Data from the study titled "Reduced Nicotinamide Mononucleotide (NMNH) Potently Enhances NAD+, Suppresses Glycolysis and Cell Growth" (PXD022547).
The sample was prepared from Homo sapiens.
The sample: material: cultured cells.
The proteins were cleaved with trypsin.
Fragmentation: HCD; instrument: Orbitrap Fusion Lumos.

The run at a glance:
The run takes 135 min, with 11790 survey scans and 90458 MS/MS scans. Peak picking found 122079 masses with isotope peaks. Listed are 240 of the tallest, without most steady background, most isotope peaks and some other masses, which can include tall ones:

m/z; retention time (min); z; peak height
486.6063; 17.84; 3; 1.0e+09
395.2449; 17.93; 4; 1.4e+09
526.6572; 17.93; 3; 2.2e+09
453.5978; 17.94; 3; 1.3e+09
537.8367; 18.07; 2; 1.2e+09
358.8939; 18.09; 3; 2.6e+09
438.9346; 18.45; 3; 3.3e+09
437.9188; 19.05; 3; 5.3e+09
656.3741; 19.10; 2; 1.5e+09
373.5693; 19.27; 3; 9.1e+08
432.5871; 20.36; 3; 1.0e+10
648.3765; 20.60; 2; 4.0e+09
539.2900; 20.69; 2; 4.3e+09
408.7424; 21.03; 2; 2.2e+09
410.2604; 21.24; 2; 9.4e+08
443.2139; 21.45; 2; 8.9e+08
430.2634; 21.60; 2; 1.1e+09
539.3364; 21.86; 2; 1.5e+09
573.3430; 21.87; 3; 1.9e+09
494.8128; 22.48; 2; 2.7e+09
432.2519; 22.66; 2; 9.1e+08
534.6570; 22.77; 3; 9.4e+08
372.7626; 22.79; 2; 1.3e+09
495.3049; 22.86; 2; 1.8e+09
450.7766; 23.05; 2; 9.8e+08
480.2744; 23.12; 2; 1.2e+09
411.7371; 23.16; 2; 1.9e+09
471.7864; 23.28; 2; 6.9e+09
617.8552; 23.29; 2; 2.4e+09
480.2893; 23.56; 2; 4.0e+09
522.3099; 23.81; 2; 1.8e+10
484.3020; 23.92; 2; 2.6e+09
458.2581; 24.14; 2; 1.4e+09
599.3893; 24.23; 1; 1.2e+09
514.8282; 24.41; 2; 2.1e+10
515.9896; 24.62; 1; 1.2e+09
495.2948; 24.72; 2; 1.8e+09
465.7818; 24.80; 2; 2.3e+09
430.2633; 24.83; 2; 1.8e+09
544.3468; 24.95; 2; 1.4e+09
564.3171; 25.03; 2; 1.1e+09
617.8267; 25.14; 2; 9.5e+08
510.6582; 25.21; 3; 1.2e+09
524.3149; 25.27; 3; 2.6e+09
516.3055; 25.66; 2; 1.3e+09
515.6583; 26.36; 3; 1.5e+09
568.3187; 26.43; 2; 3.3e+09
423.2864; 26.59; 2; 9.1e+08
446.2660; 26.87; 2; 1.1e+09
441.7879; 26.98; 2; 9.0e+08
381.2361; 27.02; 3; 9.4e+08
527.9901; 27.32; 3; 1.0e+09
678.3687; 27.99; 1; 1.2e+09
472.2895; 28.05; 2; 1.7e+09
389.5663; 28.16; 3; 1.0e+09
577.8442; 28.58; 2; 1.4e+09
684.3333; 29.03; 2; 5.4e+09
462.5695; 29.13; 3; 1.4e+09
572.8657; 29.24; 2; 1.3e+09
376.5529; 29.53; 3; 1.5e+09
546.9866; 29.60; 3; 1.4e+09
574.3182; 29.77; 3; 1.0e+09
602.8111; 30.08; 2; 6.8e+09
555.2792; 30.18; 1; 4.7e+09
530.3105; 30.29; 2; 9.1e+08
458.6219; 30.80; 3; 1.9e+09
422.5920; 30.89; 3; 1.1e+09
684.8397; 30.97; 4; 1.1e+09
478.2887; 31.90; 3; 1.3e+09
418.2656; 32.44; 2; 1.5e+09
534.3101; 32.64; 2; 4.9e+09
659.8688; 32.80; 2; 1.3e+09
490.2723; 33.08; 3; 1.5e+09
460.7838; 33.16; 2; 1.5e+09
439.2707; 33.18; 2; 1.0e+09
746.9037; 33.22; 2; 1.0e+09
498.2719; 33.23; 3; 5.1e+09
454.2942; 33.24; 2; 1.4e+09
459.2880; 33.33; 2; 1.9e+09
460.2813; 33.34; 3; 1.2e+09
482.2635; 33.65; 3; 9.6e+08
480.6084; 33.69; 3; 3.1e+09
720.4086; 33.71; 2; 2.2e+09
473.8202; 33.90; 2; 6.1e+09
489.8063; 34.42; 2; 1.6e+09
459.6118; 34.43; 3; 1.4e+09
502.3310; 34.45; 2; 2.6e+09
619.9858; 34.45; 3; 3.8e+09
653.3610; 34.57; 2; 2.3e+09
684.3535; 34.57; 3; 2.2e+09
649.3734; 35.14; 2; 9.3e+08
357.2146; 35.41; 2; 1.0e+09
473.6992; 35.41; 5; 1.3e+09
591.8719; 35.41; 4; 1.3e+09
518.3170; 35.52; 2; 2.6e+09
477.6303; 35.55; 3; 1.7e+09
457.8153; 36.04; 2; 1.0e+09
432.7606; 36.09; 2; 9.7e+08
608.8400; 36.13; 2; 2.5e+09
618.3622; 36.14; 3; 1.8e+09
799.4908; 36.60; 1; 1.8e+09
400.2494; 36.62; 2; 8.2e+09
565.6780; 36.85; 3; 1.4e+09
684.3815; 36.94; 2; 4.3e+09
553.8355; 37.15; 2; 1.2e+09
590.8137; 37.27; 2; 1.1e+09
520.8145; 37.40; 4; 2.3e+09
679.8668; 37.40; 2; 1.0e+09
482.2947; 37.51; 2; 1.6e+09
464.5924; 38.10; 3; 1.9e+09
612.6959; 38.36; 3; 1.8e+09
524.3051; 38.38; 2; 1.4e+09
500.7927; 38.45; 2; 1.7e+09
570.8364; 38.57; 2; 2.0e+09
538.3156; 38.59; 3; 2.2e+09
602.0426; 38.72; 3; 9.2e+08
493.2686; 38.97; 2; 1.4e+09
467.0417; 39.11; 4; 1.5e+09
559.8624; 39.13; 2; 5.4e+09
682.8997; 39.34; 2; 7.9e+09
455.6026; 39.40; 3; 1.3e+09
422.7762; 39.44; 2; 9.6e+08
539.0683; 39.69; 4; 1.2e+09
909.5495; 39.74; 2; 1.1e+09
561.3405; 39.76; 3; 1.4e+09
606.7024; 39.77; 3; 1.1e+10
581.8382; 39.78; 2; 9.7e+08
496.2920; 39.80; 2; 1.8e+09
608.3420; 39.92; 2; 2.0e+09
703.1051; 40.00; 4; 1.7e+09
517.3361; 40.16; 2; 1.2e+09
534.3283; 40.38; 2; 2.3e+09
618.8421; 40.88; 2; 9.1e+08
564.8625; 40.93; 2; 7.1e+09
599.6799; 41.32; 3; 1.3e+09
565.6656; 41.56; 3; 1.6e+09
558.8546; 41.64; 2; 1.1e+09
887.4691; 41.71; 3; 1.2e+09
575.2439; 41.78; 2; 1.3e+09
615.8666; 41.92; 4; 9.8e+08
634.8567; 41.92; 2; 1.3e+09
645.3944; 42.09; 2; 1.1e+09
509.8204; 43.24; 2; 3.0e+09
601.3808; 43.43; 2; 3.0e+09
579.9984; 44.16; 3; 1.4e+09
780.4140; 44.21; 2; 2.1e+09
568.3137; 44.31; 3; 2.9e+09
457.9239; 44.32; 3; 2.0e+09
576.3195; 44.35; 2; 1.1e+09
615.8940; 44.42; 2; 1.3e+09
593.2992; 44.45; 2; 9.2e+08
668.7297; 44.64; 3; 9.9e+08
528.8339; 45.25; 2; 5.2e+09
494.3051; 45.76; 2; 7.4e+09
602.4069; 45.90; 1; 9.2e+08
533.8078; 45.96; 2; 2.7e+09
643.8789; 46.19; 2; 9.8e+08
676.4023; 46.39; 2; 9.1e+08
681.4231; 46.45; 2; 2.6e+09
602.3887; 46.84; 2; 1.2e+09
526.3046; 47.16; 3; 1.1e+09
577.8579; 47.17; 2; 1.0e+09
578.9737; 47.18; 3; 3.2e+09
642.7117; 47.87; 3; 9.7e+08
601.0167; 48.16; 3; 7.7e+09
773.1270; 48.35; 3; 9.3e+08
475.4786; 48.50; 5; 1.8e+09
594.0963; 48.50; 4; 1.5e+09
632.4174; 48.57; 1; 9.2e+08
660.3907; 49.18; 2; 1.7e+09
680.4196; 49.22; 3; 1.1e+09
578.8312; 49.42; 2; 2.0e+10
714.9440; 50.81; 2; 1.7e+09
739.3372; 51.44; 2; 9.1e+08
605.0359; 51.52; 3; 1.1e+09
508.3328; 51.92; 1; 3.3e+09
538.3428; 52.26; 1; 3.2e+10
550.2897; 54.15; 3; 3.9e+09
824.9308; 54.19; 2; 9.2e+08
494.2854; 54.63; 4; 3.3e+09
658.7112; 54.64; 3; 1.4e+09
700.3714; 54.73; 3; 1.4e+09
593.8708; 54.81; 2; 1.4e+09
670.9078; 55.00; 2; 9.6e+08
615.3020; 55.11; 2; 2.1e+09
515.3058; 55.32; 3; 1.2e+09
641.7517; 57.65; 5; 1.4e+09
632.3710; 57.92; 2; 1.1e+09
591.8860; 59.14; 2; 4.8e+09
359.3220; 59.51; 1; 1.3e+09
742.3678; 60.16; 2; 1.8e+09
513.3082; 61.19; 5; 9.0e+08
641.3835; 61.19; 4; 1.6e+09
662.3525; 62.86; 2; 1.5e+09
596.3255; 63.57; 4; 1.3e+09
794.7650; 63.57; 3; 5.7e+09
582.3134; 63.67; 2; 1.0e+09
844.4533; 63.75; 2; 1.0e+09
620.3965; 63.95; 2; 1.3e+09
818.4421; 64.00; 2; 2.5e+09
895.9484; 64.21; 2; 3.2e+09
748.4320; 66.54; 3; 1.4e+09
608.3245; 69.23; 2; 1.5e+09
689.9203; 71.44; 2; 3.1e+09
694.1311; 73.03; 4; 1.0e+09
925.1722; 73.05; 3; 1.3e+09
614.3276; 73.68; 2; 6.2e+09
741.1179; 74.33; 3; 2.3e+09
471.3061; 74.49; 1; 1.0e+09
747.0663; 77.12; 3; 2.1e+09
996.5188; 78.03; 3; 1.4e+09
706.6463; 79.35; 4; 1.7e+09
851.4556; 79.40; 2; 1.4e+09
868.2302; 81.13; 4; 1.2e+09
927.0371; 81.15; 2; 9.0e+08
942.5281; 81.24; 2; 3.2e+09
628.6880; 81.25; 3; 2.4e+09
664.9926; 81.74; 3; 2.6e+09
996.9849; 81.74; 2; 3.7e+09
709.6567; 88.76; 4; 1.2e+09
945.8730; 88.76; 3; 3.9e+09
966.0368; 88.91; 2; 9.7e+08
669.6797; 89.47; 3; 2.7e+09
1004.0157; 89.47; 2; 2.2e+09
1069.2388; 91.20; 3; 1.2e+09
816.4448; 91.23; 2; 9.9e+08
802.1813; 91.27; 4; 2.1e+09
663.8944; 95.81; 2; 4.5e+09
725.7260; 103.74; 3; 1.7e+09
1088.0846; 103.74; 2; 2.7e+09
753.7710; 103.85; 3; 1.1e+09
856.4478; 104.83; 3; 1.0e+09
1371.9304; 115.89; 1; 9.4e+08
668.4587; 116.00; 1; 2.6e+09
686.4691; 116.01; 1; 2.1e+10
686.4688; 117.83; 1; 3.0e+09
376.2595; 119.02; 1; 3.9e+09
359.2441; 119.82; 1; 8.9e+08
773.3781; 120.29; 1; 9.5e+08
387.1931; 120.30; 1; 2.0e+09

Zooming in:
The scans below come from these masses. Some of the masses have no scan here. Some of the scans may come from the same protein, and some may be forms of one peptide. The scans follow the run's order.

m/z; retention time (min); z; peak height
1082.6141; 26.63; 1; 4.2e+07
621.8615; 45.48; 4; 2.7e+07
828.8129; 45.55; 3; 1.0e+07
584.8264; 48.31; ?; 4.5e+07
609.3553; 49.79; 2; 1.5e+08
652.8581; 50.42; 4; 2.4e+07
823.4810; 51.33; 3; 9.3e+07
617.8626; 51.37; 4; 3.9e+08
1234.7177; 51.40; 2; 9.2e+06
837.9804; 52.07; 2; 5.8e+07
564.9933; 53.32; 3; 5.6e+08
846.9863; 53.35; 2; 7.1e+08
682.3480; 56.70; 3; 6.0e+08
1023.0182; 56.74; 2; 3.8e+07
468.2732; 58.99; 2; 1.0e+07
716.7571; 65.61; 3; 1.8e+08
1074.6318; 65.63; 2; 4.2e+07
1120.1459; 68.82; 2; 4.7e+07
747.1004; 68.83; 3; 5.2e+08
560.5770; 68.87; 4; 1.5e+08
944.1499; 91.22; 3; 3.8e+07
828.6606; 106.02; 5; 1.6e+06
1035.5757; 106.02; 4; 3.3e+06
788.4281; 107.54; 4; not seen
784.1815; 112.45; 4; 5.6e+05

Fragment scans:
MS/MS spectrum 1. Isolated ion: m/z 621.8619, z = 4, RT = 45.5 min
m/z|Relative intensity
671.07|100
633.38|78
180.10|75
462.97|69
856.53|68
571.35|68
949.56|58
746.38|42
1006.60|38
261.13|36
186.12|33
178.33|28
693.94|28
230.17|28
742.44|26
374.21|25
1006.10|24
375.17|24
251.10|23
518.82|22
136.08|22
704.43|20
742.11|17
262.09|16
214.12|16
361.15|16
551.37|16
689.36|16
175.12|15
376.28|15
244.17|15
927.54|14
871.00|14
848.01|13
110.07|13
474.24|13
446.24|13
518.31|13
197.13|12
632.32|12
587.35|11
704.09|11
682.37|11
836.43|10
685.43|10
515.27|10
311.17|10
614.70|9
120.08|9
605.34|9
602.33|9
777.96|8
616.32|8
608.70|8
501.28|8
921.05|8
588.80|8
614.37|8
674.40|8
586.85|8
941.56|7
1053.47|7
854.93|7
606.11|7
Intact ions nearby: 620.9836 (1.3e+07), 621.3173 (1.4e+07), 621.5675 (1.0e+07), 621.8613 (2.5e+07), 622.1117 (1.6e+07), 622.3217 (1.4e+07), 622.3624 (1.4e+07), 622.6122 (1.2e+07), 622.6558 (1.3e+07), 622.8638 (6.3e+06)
Interpreted peaks: y1 at 376.28 | y6 2+ at 551.37 | y8 2+ at 693.94 | y8 3+ at 462.97 | y11 2+ at 856.53 | y11 3+ at 571.35 | y12 2+ at 921.05 | y12 3+ at 614.37 | y13 2+ at 949.56 | y13 3+ at 633.38 | y14 2+ at 1006.10 | y14 3+ at 671.07 | y15 3+ at 704.09 | y16 3+ at 742.11 | b2 at 261.13 | b3 at 375.17 | b4 at 474.24 | y8-NH3 2+ at 685.43 | y11-NH3 2+ at 848.01 | b2-CH4SO at 197.13 | b3-CH4SO at 311.17 | a4 at 446.24 | internal-NV-CO at 186.12 | internal-NV at 214.12 | internal-M(+15.99)N at 262.09 | internal-M(+15.99)NV at 361.15 | tag ion at 230.17 | y15 3+ isotope at 704.43 | y16 3+ isotope at 742.44 | y14 2+ isotope at 1006.60
Putative IDs:
#1 IM(+15.99)NVIGEPIDERGPIK(+229.16)TK(+229.16) (confident)

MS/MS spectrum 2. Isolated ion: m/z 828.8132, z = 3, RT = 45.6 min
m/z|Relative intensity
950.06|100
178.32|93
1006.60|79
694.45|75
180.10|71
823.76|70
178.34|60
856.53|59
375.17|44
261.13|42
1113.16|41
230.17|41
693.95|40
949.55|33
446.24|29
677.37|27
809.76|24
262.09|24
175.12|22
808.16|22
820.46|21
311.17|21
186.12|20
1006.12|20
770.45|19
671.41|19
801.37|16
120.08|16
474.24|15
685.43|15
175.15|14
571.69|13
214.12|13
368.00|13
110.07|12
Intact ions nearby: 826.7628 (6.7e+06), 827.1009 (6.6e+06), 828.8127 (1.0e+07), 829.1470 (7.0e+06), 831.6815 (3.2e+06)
Same neutral mass as scan 1, in a different charge state and at about the same time. Recurring here: that scan's b2, b3, b4, y8 2+, y11 2+, y13 2+ and y14 2+.
Interpreted peaks: y8 2+ at 693.95 | y11 2+ at 856.53 | y13 2+ at 949.55 | y14 2+ at 1006.12 | b2 at 261.13 | b3 at 375.17 | b4 at 474.24 | y8-NH3 2+ at 685.43 | b3-CH4SO at 311.17 | a4 at 446.24 | tag ion at 230.17
Putative IDs:
#1 IM(+15.99)NVIGEPIDERGPIK(+229.16)TK(+229.16) (probable)

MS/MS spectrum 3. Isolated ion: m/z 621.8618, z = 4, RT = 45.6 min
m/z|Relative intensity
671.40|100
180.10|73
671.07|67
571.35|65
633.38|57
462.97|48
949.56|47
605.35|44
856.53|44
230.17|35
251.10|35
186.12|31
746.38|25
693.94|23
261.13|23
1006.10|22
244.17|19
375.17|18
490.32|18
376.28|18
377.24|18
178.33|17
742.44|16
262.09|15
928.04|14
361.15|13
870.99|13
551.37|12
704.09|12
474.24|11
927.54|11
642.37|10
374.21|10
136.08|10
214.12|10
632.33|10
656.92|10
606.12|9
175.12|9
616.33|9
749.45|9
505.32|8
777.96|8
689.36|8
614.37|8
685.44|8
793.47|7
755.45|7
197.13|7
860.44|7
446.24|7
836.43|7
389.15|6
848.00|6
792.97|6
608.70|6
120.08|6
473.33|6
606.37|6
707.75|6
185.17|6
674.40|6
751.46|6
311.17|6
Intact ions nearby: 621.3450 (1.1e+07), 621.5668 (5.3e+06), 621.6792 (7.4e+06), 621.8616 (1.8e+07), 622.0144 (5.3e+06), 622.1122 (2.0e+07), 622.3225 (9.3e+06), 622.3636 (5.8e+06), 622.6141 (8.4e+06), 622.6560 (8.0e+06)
The same neutral mass as scan 2, in a different charge state and at about the same time. The peaks in common include that scan's b2, b3, b4, y8 2+, y11 2+, y13 2+ and y14 2+.
Interpreted peaks: y1 at 376.28 | y6 2+ at 551.37 | y8 2+ at 693.94 | y8 3+ at 462.97 | y9 2+ at 751.46 | y11 2+ at 856.53 | y11 3+ at 571.35 | y12 3+ at 614.37 | y13 2+ at 949.56 | y13 3+ at 633.38 | y14 2+ at 1006.10 | y14 3+ at 671.07 | y15 3+ at 704.09 | b2 at 261.13 | b3 at 375.17 | b4 at 474.24 | y8-NH3 2+ at 685.44 | b2-CH4SO at 197.13 | b3-CH4SO at 311.17 | a4 at 446.24 | internal-NV-CO at 186.12 | internal-NV at 214.12 | internal-M(+15.99)N at 262.09 | internal-M(+15.99)NV at 361.15 | tag ion at 230.17 | y14 3+ isotope at 671.40
Putative IDs:
#1 IM(+15.99)NVIGEPIDERGPIK(+229.16)TK(+229.16) (confident)

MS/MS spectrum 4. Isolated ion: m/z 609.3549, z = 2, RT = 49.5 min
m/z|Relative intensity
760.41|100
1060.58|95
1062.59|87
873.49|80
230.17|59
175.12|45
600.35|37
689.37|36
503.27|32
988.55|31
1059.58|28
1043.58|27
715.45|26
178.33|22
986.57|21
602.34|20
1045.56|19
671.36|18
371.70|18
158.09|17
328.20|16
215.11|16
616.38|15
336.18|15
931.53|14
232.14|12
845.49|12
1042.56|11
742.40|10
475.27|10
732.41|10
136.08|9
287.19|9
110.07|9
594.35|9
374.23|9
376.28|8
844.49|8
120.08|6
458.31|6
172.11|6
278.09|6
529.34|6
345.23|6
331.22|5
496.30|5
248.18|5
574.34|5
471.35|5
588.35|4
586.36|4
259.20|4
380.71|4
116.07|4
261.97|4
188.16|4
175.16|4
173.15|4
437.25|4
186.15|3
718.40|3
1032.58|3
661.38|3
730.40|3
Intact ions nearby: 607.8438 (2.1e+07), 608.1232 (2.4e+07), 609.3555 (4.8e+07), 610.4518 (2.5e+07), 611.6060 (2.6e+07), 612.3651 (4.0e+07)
Interpreted peaks: y1 at 175.12 | y2 at 232.14 | y3 at 345.23 | y4 at 458.31 | y5 at 529.34 | y6 at 616.38 | y7 at 715.45 | y8 at 844.49 | y9 at 931.53 | b1 at 287.19 | b2 at 374.23 | b3 at 503.27 | b4 at 602.34 | b5 at 689.37 | b6 at 760.41 | b7 at 873.49 | b8 at 986.57 | y1-NH3 at 158.09 | y2-NH3 at 215.11 | y3-NH3 at 328.20 | b5-H2O at 671.36 | b6-H2O at 742.40 | a1 at 259.20 | a3 at 475.27 | a4 at 574.34 | a5 at 661.38 | a6 at 732.41 | a7 at 845.49 | prec-H2O 2+ at 600.35 | tag ion at 230.17
Putative IDs:
#1 (+229.16)-GSEVSALLGR (confident)

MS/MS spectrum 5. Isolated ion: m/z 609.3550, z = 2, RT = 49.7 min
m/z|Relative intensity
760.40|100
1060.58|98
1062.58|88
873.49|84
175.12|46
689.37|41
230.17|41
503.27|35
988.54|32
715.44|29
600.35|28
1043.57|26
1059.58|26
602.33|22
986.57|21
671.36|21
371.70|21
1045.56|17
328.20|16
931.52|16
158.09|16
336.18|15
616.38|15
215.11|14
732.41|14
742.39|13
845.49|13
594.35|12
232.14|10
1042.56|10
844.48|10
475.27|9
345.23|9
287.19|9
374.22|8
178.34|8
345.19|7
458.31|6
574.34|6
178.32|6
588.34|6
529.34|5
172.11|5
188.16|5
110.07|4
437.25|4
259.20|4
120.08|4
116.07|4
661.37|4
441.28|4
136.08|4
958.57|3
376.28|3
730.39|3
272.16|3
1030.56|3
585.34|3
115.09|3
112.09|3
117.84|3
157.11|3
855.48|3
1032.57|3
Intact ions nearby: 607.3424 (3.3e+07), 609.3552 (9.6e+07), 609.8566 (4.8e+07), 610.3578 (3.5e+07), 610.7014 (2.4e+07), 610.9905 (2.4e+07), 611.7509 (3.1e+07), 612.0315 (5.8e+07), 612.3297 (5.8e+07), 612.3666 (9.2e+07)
The same precursor as scan 4 and at about the same time. The peaks in common include scan 4's y2, y3, y4, y5, y6, y7, y8 and y9.
Interpreted peaks: y1 at 175.12 | y2 at 232.14 | y3 at 345.23 | y4 at 458.31 | y5 at 529.34 | y6 at 616.38 | y7 at 715.44 | y8 at 844.48 | y9 at 931.52 | b1 at 287.19 | b2 at 374.22 | b3 at 503.27 | b4 at 602.33 | b5 at 689.37 | b6 at 760.40 | b7 at 873.49 | b8 at 986.57 | y1-H2O at 157.11 | y1-NH3 at 158.09 | y2-NH3 at 215.11 | y3-NH3 at 328.20 | y4-NH3 at 441.28 | b5-H2O at 671.36 | b6-H2O at 742.39 | b7-H2O at 855.48 | a1 at 259.20 | a3 at 475.27 | a4 at 574.34 | a5 at 661.37 | a6 at 732.41 | a7 at 845.49 | prec-H2O 2+ at 600.35 | internal-SAL at 272.16 | imm(R-NH3) at 112.09 | tag ion at 230.17
Putative IDs:
#1 (+229.16)-GSEVSALLGR (confident)

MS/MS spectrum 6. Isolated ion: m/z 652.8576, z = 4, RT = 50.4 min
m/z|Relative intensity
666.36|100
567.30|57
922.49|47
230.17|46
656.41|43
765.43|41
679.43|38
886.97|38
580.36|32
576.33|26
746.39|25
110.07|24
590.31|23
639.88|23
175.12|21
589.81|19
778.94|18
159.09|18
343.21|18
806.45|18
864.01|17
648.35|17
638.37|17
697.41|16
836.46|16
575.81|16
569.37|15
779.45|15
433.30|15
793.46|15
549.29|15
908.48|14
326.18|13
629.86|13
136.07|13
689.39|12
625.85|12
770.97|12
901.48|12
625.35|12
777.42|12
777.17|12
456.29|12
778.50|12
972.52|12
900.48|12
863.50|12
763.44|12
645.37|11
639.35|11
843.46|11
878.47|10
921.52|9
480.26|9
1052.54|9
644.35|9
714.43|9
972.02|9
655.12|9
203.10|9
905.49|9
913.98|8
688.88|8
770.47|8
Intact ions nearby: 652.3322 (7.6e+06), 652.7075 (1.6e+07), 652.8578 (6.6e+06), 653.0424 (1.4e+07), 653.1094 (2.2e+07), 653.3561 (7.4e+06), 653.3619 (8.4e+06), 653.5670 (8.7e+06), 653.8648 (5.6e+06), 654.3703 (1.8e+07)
Interpreted peaks: y1 at 175.12 | y3 at 343.21 | y4 at 456.29 | y5 at 569.37 | y6 at 656.41 | y7 at 793.46 | y8 at 921.52 | y10 2+ at 697.41 | y11 2+ at 778.94 | y12 2+ at 843.46 | y13 2+ at 886.97 | y14 2+ at 922.49 | y15 2+ at 972.02 | y15 3+ at 648.35 | b2 at 480.26 | b3 at 567.30 | b4 at 666.36 | b5 at 765.43 | b6 at 836.46 | b8 at 1052.54 | b12 2+ at 908.48 | y3-NH3 at 326.18 | y10-NH3 2+ at 688.88 | y13-NH3 2+ at 878.47 | y14-NH3 2+ at 913.98 | b3-H2O at 549.29 | b7-H2O at 905.49 | a4 at 638.37 | imm(H) at 110.07 | imm(Y) at 136.07 | tag ion at 230.17 | y10-NH3 2+ isotope at 689.39 | y15 2+ isotope at 972.52
Putative IDs:
#1 (+229.16)-SYSVVASEYDK(+229.16)QHSILPAR (confident)

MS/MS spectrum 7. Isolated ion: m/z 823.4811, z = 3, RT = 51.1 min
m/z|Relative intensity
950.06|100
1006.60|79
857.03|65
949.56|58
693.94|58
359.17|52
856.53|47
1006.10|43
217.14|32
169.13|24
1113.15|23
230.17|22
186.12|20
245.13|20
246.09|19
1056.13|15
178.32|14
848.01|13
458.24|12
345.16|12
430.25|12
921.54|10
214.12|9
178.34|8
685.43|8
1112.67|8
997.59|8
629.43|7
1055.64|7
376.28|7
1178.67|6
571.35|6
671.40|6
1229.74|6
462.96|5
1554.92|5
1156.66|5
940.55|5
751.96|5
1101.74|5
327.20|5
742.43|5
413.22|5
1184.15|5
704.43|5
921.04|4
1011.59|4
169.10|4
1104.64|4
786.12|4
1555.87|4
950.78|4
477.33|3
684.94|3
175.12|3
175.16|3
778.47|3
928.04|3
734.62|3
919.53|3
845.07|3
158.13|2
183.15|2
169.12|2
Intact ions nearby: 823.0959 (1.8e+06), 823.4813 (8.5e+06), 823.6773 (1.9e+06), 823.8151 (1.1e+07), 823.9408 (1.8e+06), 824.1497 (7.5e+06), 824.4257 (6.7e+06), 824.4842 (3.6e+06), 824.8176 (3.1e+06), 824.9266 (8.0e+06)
Against scan 2, the neutral mass is about 16.00 Da lighter. Recurring here: scan 2's y8 2+, y11 2+, y13 2+ and y14 2+. Moved by the same mass: scan 2's b2 to 245.13, b3 to 359.17, b4 to 458.24.
Interpreted peaks: y1 at 376.28 | y2 at 477.33 | y6 at 1101.74 | y7 2+ at 629.43 | y8 2+ at 693.94 | y11 2+ at 856.53 | y12 2+ at 921.04 | y13 2+ at 949.56 | y14 2+ at 1006.10 | y15 2+ at 1055.64 | y16 2+ at 1112.67 | b2 at 245.13 | b3 at 359.17 | b4 at 458.24 | y8-H2O 2+ at 684.94 | y8-NH3 2+ at 685.43 | y11-NH3 2+ at 848.01 | y13-H2O 2+ at 940.55 | y14-NH3 2+ at 997.59 | a2 at 217.14 | a4 at 430.25 | internal-NV-CO at 186.12 | internal-NV at 214.12 | internal-MN at 246.09 | internal-NVI at 327.20 | internal-MNV at 345.16 | tag ion at 230.17 | y11 2+ isotope at 857.03 | y13 2+ isotope at 950.06 | y14 2+ isotope at 1006.60 | y15 2+ isotope at 1056.13
Putative IDs:
#1 IMNVIGEPIDERGPIK(+229.16)TK(+229.16) (confident)

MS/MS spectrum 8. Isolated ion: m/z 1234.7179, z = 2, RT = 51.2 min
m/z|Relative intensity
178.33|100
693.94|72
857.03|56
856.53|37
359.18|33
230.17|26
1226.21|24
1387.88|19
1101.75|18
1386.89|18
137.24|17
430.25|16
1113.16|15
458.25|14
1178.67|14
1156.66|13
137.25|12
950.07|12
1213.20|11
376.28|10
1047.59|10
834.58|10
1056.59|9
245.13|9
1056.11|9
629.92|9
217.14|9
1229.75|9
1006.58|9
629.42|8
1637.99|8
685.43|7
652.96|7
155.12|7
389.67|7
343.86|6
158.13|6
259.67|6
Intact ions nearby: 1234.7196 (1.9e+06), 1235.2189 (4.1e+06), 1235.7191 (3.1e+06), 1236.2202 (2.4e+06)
Same neutral mass as scan 7, in a different charge state and at about the same time. The peaks in common include that scan's b2, b3, b4, y1, y6 and y11 2+.
Interpreted peaks: y1 at 376.28 | y3 at 834.58 | y6 at 1101.75 | y8 at 1386.89 | y11 2+ at 856.53 | b2 at 245.13 | b3 at 359.18 | b4 at 458.25 | a2 at 217.14 | a4 at 430.25 | prec-NH3 2+ at 1226.21 | tag ion at 230.17 | y11 2+ isotope at 857.03
Putative IDs:
#1 IMNVIGEPIDERGPIK(+229.16)TK(+229.16) (probable)

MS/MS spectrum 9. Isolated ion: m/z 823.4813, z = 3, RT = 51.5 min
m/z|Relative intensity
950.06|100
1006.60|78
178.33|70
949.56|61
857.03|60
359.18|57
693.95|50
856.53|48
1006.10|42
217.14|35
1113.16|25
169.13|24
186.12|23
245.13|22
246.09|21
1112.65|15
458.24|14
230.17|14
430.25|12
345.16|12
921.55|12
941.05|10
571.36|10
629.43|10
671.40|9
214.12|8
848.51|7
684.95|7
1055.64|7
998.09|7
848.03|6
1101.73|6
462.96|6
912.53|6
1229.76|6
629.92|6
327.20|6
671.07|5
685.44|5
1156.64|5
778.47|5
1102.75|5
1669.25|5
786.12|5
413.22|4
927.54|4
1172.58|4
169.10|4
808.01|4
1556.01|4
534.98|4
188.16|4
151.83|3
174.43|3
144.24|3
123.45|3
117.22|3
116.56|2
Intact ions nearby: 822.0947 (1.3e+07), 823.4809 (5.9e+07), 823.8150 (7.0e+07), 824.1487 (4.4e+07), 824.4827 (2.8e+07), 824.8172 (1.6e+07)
The same precursor as scan 7 and at about the same time. Shared peaks include that scan's y6, y7 2+, y8 2+, y11 2+, y13 2+, y14 2+, y15 2+ and y16 2+.
Interpreted peaks: y6 at 1101.73 | y7 2+ at 629.43 | y8 2+ at 693.95 | y10 2+ at 808.01 | y11 2+ at 856.53 | y13 2+ at 949.56 | y14 2+ at 1006.10 | y15 2+ at 1055.64 | y16 2+ at 1112.65 | b2 at 245.13 | b3 at 359.18 | b4 at 458.24 | y8-NH3 2+ at 685.44 | y12-NH3 2+ at 912.53 | y13-NH3 2+ at 941.05 | a2 at 217.14 | a4 at 430.25 | internal-NV-CO at 186.12 | internal-NV at 214.12 | internal-MN at 246.09 | internal-NVI at 327.20 | internal-MNV at 345.16 | tag ion at 230.17 | y11 2+ isotope at 857.03 | y13 2+ isotope at 950.06 | y14 2+ isotope at 1006.60 | y16 2+ isotope at 1113.16
Putative IDs:
#1 IMNVIGEPIDERGPIK(+229.16)TK(+229.16) (confident)

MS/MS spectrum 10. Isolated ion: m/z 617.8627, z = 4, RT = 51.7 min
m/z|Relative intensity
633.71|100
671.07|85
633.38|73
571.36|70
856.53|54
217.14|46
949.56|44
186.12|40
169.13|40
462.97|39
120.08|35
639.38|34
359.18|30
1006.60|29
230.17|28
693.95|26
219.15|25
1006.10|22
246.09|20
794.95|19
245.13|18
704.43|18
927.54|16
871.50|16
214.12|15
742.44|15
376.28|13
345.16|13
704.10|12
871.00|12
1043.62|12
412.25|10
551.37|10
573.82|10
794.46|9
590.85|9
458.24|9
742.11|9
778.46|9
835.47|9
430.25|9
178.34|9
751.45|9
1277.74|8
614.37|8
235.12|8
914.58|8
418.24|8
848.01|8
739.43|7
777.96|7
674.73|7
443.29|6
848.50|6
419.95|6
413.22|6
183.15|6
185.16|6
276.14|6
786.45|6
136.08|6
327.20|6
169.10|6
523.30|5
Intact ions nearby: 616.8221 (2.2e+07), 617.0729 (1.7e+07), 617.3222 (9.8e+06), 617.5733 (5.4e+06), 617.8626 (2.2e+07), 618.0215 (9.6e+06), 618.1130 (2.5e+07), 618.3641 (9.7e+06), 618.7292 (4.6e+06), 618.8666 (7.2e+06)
Same neutral mass as scan 7, in a different charge state. The peaks in common include that scan's b2, b3, b4, y1, y8 2+, y11 2+, y13 2+ and y14 2+.
Interpreted peaks: y1 at 376.28 | y6 2+ at 551.37 | y7 3+ at 419.95 | y8 2+ at 693.95 | y8 3+ at 462.97 | y9 2+ at 751.45 | y11 2+ at 856.53 | y11 3+ at 571.36 | y12 3+ at 614.37 | y13 2+ at 949.56 | y13 3+ at 633.38 | y14 2+ at 1006.10 | y14 3+ at 671.07 | y15 3+ at 704.10 | y16 3+ at 742.11 | b2 at 245.13 | b3 at 359.18 | b4 at 458.24 | y11-NH3 2+ at 848.01 | a2 at 217.14 | a4 at 430.25 | internal-NV-CO at 186.12 | internal-NV at 214.12 | internal-MN at 246.09 | internal-NVI at 327.20 | internal-MNV at 345.16 | tag ion at 230.17 | y13 3+ isotope at 633.71 | y15 3+ isotope at 704.43 | y16 3+ isotope at 742.44 | y14 2+ isotope at 1006.60
Putative IDs:
#1 IMNVIGEPIDERGPIK(+229.16)TK(+229.16) (confident)

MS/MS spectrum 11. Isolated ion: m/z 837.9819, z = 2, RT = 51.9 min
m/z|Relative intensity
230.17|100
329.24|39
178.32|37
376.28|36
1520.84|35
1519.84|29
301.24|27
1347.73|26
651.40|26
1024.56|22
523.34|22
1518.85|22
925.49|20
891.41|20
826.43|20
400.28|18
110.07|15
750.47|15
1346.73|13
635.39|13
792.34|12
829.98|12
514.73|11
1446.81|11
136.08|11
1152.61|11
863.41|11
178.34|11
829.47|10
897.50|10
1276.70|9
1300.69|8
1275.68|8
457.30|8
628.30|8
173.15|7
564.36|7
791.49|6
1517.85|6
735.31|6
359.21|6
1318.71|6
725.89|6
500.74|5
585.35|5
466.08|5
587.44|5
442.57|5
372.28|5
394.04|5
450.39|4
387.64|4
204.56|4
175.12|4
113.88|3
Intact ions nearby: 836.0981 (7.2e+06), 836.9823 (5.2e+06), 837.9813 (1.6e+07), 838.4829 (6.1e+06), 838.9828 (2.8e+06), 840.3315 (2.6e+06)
Interpreted peaks: y1 at 376.28 | y2 at 523.34 | y3 at 651.40 | y4 at 750.47 | y10 at 1275.68 | y11 at 1346.73 | b1 at 329.24 | b2 at 400.28 | b3 at 457.30 | b4 at 585.35 | b7 at 826.43 | b8 at 925.49 | b9 at 1024.56 | b10 at 1152.61 | a1 at 301.24 | a2 at 372.28 | a8 at 897.50 | prec-NH3 2+ at 829.47 | tag ion at 230.17 | prec-NH3 2+ isotope at 829.98 | y10 isotope at 1276.70
Putative IDs:
#1 (+229.16)-VAGQD(-18.01)GSVVQFK(+229.16) (likely)
#2 (+229.16)-VAGQDGS(-18.01)VVQFK(+229.16) (unlikely)
The fragments leave the site open.

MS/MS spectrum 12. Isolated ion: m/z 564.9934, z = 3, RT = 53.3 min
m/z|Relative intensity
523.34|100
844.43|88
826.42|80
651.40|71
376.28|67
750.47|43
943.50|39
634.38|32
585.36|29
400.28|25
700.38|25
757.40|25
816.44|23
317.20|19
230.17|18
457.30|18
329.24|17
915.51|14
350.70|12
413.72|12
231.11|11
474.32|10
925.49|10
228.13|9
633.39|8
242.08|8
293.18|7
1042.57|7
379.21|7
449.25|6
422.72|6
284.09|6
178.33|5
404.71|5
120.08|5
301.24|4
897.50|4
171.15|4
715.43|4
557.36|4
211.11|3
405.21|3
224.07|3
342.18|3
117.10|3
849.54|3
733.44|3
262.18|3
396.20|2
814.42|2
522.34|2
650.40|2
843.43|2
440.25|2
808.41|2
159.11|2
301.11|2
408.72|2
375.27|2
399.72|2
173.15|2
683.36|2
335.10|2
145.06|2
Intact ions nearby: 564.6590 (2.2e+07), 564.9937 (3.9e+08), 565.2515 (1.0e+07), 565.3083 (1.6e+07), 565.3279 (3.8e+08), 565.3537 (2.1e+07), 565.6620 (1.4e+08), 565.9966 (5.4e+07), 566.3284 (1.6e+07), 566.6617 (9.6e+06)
Interpreted peaks: y1 at 376.28 | y2 at 523.34 | y2 2+ at 262.18 | y3 at 651.40 | y4 at 750.47 | y5 at 849.54 | b1 at 329.24 | b2 at 400.28 | b3 at 457.30 | b4 at 585.36 | b5 at 700.38 | b6 at 757.40 | b7 at 844.43 | b8 at 943.50 | b9 at 1042.57 | y3-H2O at 633.39 | y3-NH3 at 634.38 | y4-NH3 at 733.44 | b5-NH3 at 683.36 | b7-H2O at 826.42 | b8-H2O at 925.49 | a1 at 301.24 | a4 at 557.36 | a7 at 816.44 | a8 at 915.51 | internal-GS at 145.06 | internal-VQ at 228.13 | internal-GQD at 301.11 | imm(F) at 120.08 | tag ion at 230.17
Putative IDs:
#1 (+229.16)-VAGQDGSVVQFK(+229.16) (confident)

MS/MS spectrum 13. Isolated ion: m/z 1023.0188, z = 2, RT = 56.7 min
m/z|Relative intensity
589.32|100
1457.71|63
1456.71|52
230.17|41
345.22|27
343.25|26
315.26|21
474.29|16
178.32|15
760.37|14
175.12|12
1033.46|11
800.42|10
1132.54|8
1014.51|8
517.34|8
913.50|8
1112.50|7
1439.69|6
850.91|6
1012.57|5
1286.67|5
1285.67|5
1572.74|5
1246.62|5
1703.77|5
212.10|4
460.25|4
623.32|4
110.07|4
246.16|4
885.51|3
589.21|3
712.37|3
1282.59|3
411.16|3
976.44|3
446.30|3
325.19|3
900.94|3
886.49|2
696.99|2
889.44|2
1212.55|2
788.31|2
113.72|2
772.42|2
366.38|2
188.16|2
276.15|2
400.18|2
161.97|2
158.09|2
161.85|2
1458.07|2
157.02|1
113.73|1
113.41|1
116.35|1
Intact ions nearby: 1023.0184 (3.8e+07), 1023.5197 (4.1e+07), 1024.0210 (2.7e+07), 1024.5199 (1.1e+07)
Interpreted peaks: y1 at 175.12 | y2 at 246.16 | y3 at 345.22 | y4 at 460.25 | y5 at 623.32 | y6 at 760.37 | y8 at 976.44 | y9 at 1033.46 | y10 at 1132.54 | y13 at 1456.71 | b1 at 343.25 | b2 at 474.29 | b3 at 589.32 | b5 at 800.42 | b6 at 913.50 | b7 at 1012.57 | b10 at 1285.67 | b13 2+ at 850.91 | y1-NH3 at 158.09 | y13-NH3 at 1439.69 | a1 at 315.26 | a2 at 446.30 | a5 at 772.42 | a6 at 885.51 | prec-NH3 2+ at 1014.51 | internal-PN at 212.10 | internal-PNI at 325.19 | internal-GSEH at 411.16 | imm(H) at 110.07 | tag ion at 230.17 | b10 isotope at 1286.67 | y13 isotope at 1457.71
Putative IDs:
#1 (+229.16)-IMDPNIVGSEHYDVAR (confident)

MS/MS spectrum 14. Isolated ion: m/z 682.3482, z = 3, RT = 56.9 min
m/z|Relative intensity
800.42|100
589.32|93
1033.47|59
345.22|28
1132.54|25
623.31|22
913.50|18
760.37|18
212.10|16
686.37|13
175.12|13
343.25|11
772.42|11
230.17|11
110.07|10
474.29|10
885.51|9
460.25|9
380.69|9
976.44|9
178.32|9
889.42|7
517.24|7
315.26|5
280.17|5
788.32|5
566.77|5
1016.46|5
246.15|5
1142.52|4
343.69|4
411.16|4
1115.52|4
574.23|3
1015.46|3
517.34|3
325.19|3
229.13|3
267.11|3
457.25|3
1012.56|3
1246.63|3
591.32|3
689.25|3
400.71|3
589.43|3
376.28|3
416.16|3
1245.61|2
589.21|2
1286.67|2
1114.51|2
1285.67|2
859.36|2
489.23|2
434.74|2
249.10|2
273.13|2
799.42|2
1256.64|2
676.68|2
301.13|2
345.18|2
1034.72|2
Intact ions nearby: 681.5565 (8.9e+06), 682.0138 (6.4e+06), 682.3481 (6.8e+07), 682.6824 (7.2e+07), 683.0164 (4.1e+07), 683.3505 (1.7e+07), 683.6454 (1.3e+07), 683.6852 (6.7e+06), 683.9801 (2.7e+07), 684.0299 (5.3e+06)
The same neutral mass as scan 13, in a different charge state and at about the same time. The peaks in common include that scan's y2, y3, y4, y5, y6, y8, y9 and y10.
Interpreted peaks: y1 at 175.12 | y2 at 246.15 | y3 at 345.22 | y4 at 460.25 | y5 at 623.31 | y6 at 760.37 | y6 2+ at 380.69 | y7 at 889.42 | y8 at 976.44 | y9 at 1033.47 | y9 2+ at 517.24 | y10 at 1132.54 | y10 2+ at 566.77 | y11 at 1245.61 | b1 at 343.25 | b2 at 474.29 | b3 at 589.32 | b4 at 686.37 | b5 at 800.42 | b6 at 913.50 | b7 at 1012.56 | b10 at 1285.67 | y2-NH3 at 229.13 | y9-H2O at 1015.46 | y10-NH3 at 1115.52 | a1 at 315.26 | a5 at 772.42 | a6 at 885.51 | internal-PN at 212.10 | internal-EH-H2O at 249.10 | internal-EH at 267.11 | internal-HY-CO at 273.13 | internal-HY at 301.13 | internal-PNI at 325.19 | internal-GSEH at 411.16 | internal-HYD at 416.16 | imm(H) at 110.07 | tag ion at 230.17 | b10 isotope at 1286.67
Putative IDs:
#1 (+229.16)-IMDPNIVGSEHYDVAR (confident)

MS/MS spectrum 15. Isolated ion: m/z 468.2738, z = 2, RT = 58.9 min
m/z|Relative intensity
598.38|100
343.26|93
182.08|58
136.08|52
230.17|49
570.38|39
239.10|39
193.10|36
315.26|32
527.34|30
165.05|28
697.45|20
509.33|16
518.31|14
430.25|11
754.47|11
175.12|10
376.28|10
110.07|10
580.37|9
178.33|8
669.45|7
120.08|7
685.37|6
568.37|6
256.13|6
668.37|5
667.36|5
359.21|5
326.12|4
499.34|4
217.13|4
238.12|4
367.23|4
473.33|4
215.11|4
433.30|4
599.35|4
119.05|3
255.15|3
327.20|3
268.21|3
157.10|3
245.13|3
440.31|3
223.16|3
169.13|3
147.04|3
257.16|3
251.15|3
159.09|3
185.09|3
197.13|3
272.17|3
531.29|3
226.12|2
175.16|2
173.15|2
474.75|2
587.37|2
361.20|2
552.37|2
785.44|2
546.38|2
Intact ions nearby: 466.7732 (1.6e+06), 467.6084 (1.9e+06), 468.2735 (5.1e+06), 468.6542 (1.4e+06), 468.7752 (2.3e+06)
Interpreted peaks: y1 at 182.08 | y2 at 239.10 | b1 at 343.26 | b2 at 440.31 | b3 at 527.34 | b4 at 598.38 | b5 at 697.45 | b6 at 754.47 | b3-H2O at 509.33 | b4-H2O at 580.37 | a1 at 315.26 | a3 at 499.34 | a4 at 570.38 | a5 at 669.45 | internal-VG at 157.10 | internal-PS at 185.09 | internal-PSA-H2O at 238.12 | internal-PSA at 256.13 | imm(Y) at 136.08 | tag ion at 230.17
Putative IDs:
#1 (+229.16)-IPSAVGY (confident)

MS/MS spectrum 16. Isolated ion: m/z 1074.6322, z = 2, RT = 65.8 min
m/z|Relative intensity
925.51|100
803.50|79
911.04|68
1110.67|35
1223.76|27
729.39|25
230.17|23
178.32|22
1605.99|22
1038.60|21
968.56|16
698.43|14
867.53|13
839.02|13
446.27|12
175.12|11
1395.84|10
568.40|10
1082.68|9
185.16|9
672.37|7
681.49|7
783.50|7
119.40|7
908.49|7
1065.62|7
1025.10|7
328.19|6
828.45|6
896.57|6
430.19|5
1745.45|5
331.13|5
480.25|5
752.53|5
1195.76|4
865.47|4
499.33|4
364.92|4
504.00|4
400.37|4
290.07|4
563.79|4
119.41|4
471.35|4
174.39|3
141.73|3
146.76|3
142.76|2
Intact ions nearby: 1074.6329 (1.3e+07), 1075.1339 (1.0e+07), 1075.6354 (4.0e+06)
Interpreted peaks: y1 at 175.12 | y4 at 446.27 | y6 at 672.37 | y7 at 729.39 | y8 at 828.45 | y9 at 925.51 | y10 at 1038.60 | y11 at 1395.84 | y11 2+ at 698.43 | y13 at 1605.99 | y13 2+ at 803.50 | y14 2+ at 839.02 | y15 2+ at 867.53 | y16 2+ at 911.04 | y17 2+ at 968.56 | y18 2+ at 1025.10 | b3 at 328.19 | b9 at 1110.67 | b10 at 1223.76 | y9-NH3 at 908.49 | a2 at 185.16 | a9 at 1082.68 | a10 at 1195.76 | prec-H2O 2+ at 1065.62 | internal-DSGA at 331.13 | internal-IK(+229.16) at 471.35 | internal-PVGPE at 480.25 | internal-PIK(+229.16) at 568.40 | internal-PIK(+229.16)I at 681.49 | tag ion at 230.17
Putative IDs:
#1 VLDSGAPIK(+229.16)IPVGPETLGR (confident)

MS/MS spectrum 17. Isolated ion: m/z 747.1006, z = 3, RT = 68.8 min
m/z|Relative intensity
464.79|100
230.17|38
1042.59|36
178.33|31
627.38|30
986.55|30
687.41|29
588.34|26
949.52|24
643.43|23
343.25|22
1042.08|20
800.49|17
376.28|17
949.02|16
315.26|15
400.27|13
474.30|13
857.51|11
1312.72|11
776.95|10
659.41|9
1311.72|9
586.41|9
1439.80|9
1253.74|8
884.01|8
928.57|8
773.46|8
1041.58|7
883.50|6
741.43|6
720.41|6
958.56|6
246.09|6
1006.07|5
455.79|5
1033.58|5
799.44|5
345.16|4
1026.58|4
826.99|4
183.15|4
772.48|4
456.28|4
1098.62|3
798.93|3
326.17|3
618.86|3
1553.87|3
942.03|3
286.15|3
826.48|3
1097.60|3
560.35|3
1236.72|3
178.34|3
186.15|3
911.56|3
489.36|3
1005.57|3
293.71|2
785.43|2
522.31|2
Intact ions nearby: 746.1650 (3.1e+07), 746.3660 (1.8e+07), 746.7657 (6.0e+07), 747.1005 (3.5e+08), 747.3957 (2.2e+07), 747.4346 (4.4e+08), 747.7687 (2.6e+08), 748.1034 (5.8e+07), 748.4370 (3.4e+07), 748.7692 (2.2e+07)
Interpreted peaks: y1 at 376.28 | y2 at 489.36 | y3 at 586.41 | y3 2+ at 293.71 | y4 at 643.43 | y5 2+ at 400.27 | y6 at 928.57 | y6 2+ at 464.79 | y7 2+ at 522.31 | y9 at 1253.74 | y9 2+ at 627.38 | y11 at 1439.80 | y11 2+ at 720.41 | y12 2+ at 776.95 | y13 2+ at 826.48 | y14 2+ at 883.50 | y15 2+ at 949.02 | b1 at 343.25 | b2 at 474.30 | b3 at 588.34 | b4 at 687.41 | b5 at 800.49 | b6 at 857.51 | b7 at 986.55 | b10 at 1311.72 | b12 2+ at 798.93 | y6-NH3 at 911.56 | y6-H2O 2+ at 455.79 | y7-NH3 at 1026.58 | y9-NH3 at 1236.72 | y9-NH3 2+ at 618.86 | b2-H2O at 456.28 | a1 at 315.26 | a3 at 560.35 | a4 at 659.41 | a7 at 958.56 | internal-MN at 246.09 | internal-ER at 286.15 | internal-PID at 326.17 | internal-MNV at 345.16 | tag ion at 230.17 | b12 2+ isotope at 799.44 | y13 2+ isotope at 826.99 | y14 2+ isotope at 884.01 | y15 2+ isotope at 949.52 | b10 isotope at 1312.72
Putative IDs:
#1 (+229.16)-IMNVIGEPIDERGPIK(+229.16) (confident)

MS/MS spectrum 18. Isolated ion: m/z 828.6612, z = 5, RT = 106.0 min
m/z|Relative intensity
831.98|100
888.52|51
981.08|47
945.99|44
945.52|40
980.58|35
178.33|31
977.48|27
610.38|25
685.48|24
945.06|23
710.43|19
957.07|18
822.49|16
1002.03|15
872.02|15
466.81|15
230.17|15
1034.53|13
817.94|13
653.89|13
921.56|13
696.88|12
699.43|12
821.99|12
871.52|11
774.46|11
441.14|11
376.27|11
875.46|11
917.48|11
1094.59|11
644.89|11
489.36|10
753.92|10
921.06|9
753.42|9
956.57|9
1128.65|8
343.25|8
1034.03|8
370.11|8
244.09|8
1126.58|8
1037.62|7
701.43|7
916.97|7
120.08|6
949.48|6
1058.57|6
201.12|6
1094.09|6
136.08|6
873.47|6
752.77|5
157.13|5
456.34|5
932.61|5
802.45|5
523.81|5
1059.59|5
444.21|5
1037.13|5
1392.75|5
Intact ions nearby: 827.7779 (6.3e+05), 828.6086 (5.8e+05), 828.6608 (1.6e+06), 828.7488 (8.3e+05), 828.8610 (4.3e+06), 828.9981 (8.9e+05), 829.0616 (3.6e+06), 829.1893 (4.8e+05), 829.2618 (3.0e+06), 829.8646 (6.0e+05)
Interpreted peaks: y6 at 932.61 | y6 2+ at 466.81 | y10 at 1392.75 | y10 2+ at 696.88 | y11 2+ at 753.42 | y12 2+ at 817.94 | y13 2+ at 875.46 | y15 2+ at 977.48 | y16 2+ at 1034.03 | b1 at 343.25 | b2 at 456.34 | b4 at 699.43 | b6 2+ at 610.38 | b7 2+ at 653.89 | b8 2+ at 710.43 | b9 2+ at 774.46 | b10 2+ at 831.98 | b11 2+ at 888.52 | b12 2+ at 945.06 | b13 2+ at 980.58 | b14 2+ at 1037.13 | y16-CH4SO 2+ at 1002.03 | b7-H2O 2+ at 644.89 | b8-H2O 2+ at 701.43 | internal-SL at 201.12 | internal-QD at 244.09 | internal-SLQD at 444.21 | imm(Y) at 136.08 | tag ion at 230.17 | y11 2+ isotope at 753.92 | b13 2+ isotope at 981.08 | y16 2+ isotope at 1034.53 | b14 2+ isotope at 1037.62
Putative IDs:
#1 (+229.16)-ILQDYK(+229.16)SLQDIIAILGM(+15.99)DELSEEDK(+229.16)LTVSR (confident)

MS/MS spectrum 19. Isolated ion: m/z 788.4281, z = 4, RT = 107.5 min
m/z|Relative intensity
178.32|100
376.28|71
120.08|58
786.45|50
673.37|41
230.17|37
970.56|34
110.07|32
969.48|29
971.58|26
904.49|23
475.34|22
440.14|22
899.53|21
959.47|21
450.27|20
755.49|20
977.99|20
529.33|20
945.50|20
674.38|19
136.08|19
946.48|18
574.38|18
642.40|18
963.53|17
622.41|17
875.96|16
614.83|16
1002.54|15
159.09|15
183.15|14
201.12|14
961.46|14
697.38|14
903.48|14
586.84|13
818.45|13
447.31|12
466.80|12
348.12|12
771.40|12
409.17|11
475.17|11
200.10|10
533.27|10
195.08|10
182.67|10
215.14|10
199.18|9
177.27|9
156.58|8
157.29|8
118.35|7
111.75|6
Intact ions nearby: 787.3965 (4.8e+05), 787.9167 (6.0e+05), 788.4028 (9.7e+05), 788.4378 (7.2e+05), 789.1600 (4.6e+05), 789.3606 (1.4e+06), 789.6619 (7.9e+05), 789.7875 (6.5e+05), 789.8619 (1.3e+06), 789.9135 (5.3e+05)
Interpreted peaks: none
Putative IDs: no reliable match

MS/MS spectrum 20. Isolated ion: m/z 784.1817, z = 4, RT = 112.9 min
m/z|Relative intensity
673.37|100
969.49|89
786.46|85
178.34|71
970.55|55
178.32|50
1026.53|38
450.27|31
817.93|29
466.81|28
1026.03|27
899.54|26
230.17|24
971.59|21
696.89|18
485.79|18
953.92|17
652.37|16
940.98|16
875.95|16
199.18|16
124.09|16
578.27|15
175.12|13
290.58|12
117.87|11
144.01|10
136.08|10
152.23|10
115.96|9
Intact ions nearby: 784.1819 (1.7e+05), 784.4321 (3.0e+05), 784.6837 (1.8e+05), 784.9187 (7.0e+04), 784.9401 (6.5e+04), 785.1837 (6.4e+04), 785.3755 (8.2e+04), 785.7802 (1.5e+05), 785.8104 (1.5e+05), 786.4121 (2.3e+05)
Against scan 18, the neutral mass is about 1005.57 Da lighter. Recurring here: that scan's y6 2+, y10 2+ and y12 2+.
Interpreted peaks: y1 at 175.12 | y6 2+ at 466.81 | y10 2+ at 696.89 | y12 2+ at 817.93 | y14 2+ at 940.98 | y15 2+ at 969.49 | y16 2+ at 1026.03 | b4 at 673.37 | b5 at 786.46 | b6 at 899.54 | tag ion at 230.17 | y16 2+ isotope at 1026.53
Putative IDs:
#1 (+229.16)-SLQDIIAILGMDELSEEDK(+229.16)LTVSR (probable)

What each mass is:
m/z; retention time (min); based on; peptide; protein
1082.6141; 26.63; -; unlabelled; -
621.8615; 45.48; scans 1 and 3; IM(+15.99)NVIGEPIDERGPIK(+229.16)TK(+229.16); ATP5F1B
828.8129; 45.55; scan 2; IM(+15.99)NVIGEPIDERGPIK(+229.16)TK(+229.16); ATP5F1B
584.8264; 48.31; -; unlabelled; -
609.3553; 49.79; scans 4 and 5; (+229.16)-GSEVSALLGR; ATP5F1B
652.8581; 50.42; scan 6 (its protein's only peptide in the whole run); (+229.16)-SYSVVASEYDK(+229.16)QHSILPAR; MYCBP2 (rests on one peptide)
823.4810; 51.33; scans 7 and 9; IMNVIGEPIDERGPIK(+229.16)TK(+229.16); ATP5F1B
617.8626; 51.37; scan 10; IMNVIGEPIDERGPIK(+229.16)TK(+229.16); ATP5F1B
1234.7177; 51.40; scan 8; IMNVIGEPIDERGPIK(+229.16)TK(+229.16); ATP5F1B
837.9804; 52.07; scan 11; (+229.16)-VAGQD(-18.01)GSVVQFK(+229.16) (site uncertain); SUMO2 (or a close relative)
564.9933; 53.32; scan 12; (+229.16)-VAGQDGSVVQFK(+229.16); SUMO2 (or a close relative)
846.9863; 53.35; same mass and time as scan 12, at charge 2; (+229.16)-VAGQDGSVVQFK(+229.16); SUMO2 (or a close relative)
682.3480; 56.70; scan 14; (+229.16)-IMDPNIVGSEHYDVAR; ATP5F1B
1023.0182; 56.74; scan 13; (+229.16)-IMDPNIVGSEHYDVAR; ATP5F1B
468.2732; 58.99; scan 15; (+229.16)-IPSAVGY; ATP5F1B
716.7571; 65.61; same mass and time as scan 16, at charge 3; VLDSGAPIK(+229.16)IPVGPETLGR; ATP5F1B
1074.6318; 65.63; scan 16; VLDSGAPIK(+229.16)IPVGPETLGR; ATP5F1B
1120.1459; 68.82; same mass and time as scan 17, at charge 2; (+229.16)-IMNVIGEPIDERGPIK(+229.16); ATP5F1B
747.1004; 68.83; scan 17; (+229.16)-IMNVIGEPIDERGPIK(+229.16); ATP5F1B
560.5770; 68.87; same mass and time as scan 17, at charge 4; (+229.16)-IMNVIGEPIDERGPIK(+229.16); ATP5F1B
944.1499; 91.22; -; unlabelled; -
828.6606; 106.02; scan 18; (+229.16)-ILQDYK(+229.16)SLQDIIAILGM(+15.99)DELSEEDK(+229.16)LTVSR; ATP5F1B
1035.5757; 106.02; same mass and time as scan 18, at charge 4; (+229.16)-ILQDYK(+229.16)SLQDIIAILGM(+15.99)DELSEEDK(+229.16)LTVSR; ATP5F1B
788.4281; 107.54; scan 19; unlabelled; -
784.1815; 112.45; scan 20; (+229.16)-SLQDIIAILGMDELSEEDK(+229.16)LTVSR; ATP5F1B

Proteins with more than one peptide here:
- Scans 1, 2, 3, 4, 5, 7, 8, 9, 10, 13, 14, 15, 16, 17, 18 and 20: 8 peptides of ATP synthase F(1) complex subunit beta, mitochondrial (ATP5F1B, P06576). These scans cover residues 125-161, 315-331, 407-422 and 427-456 of its 529 residues.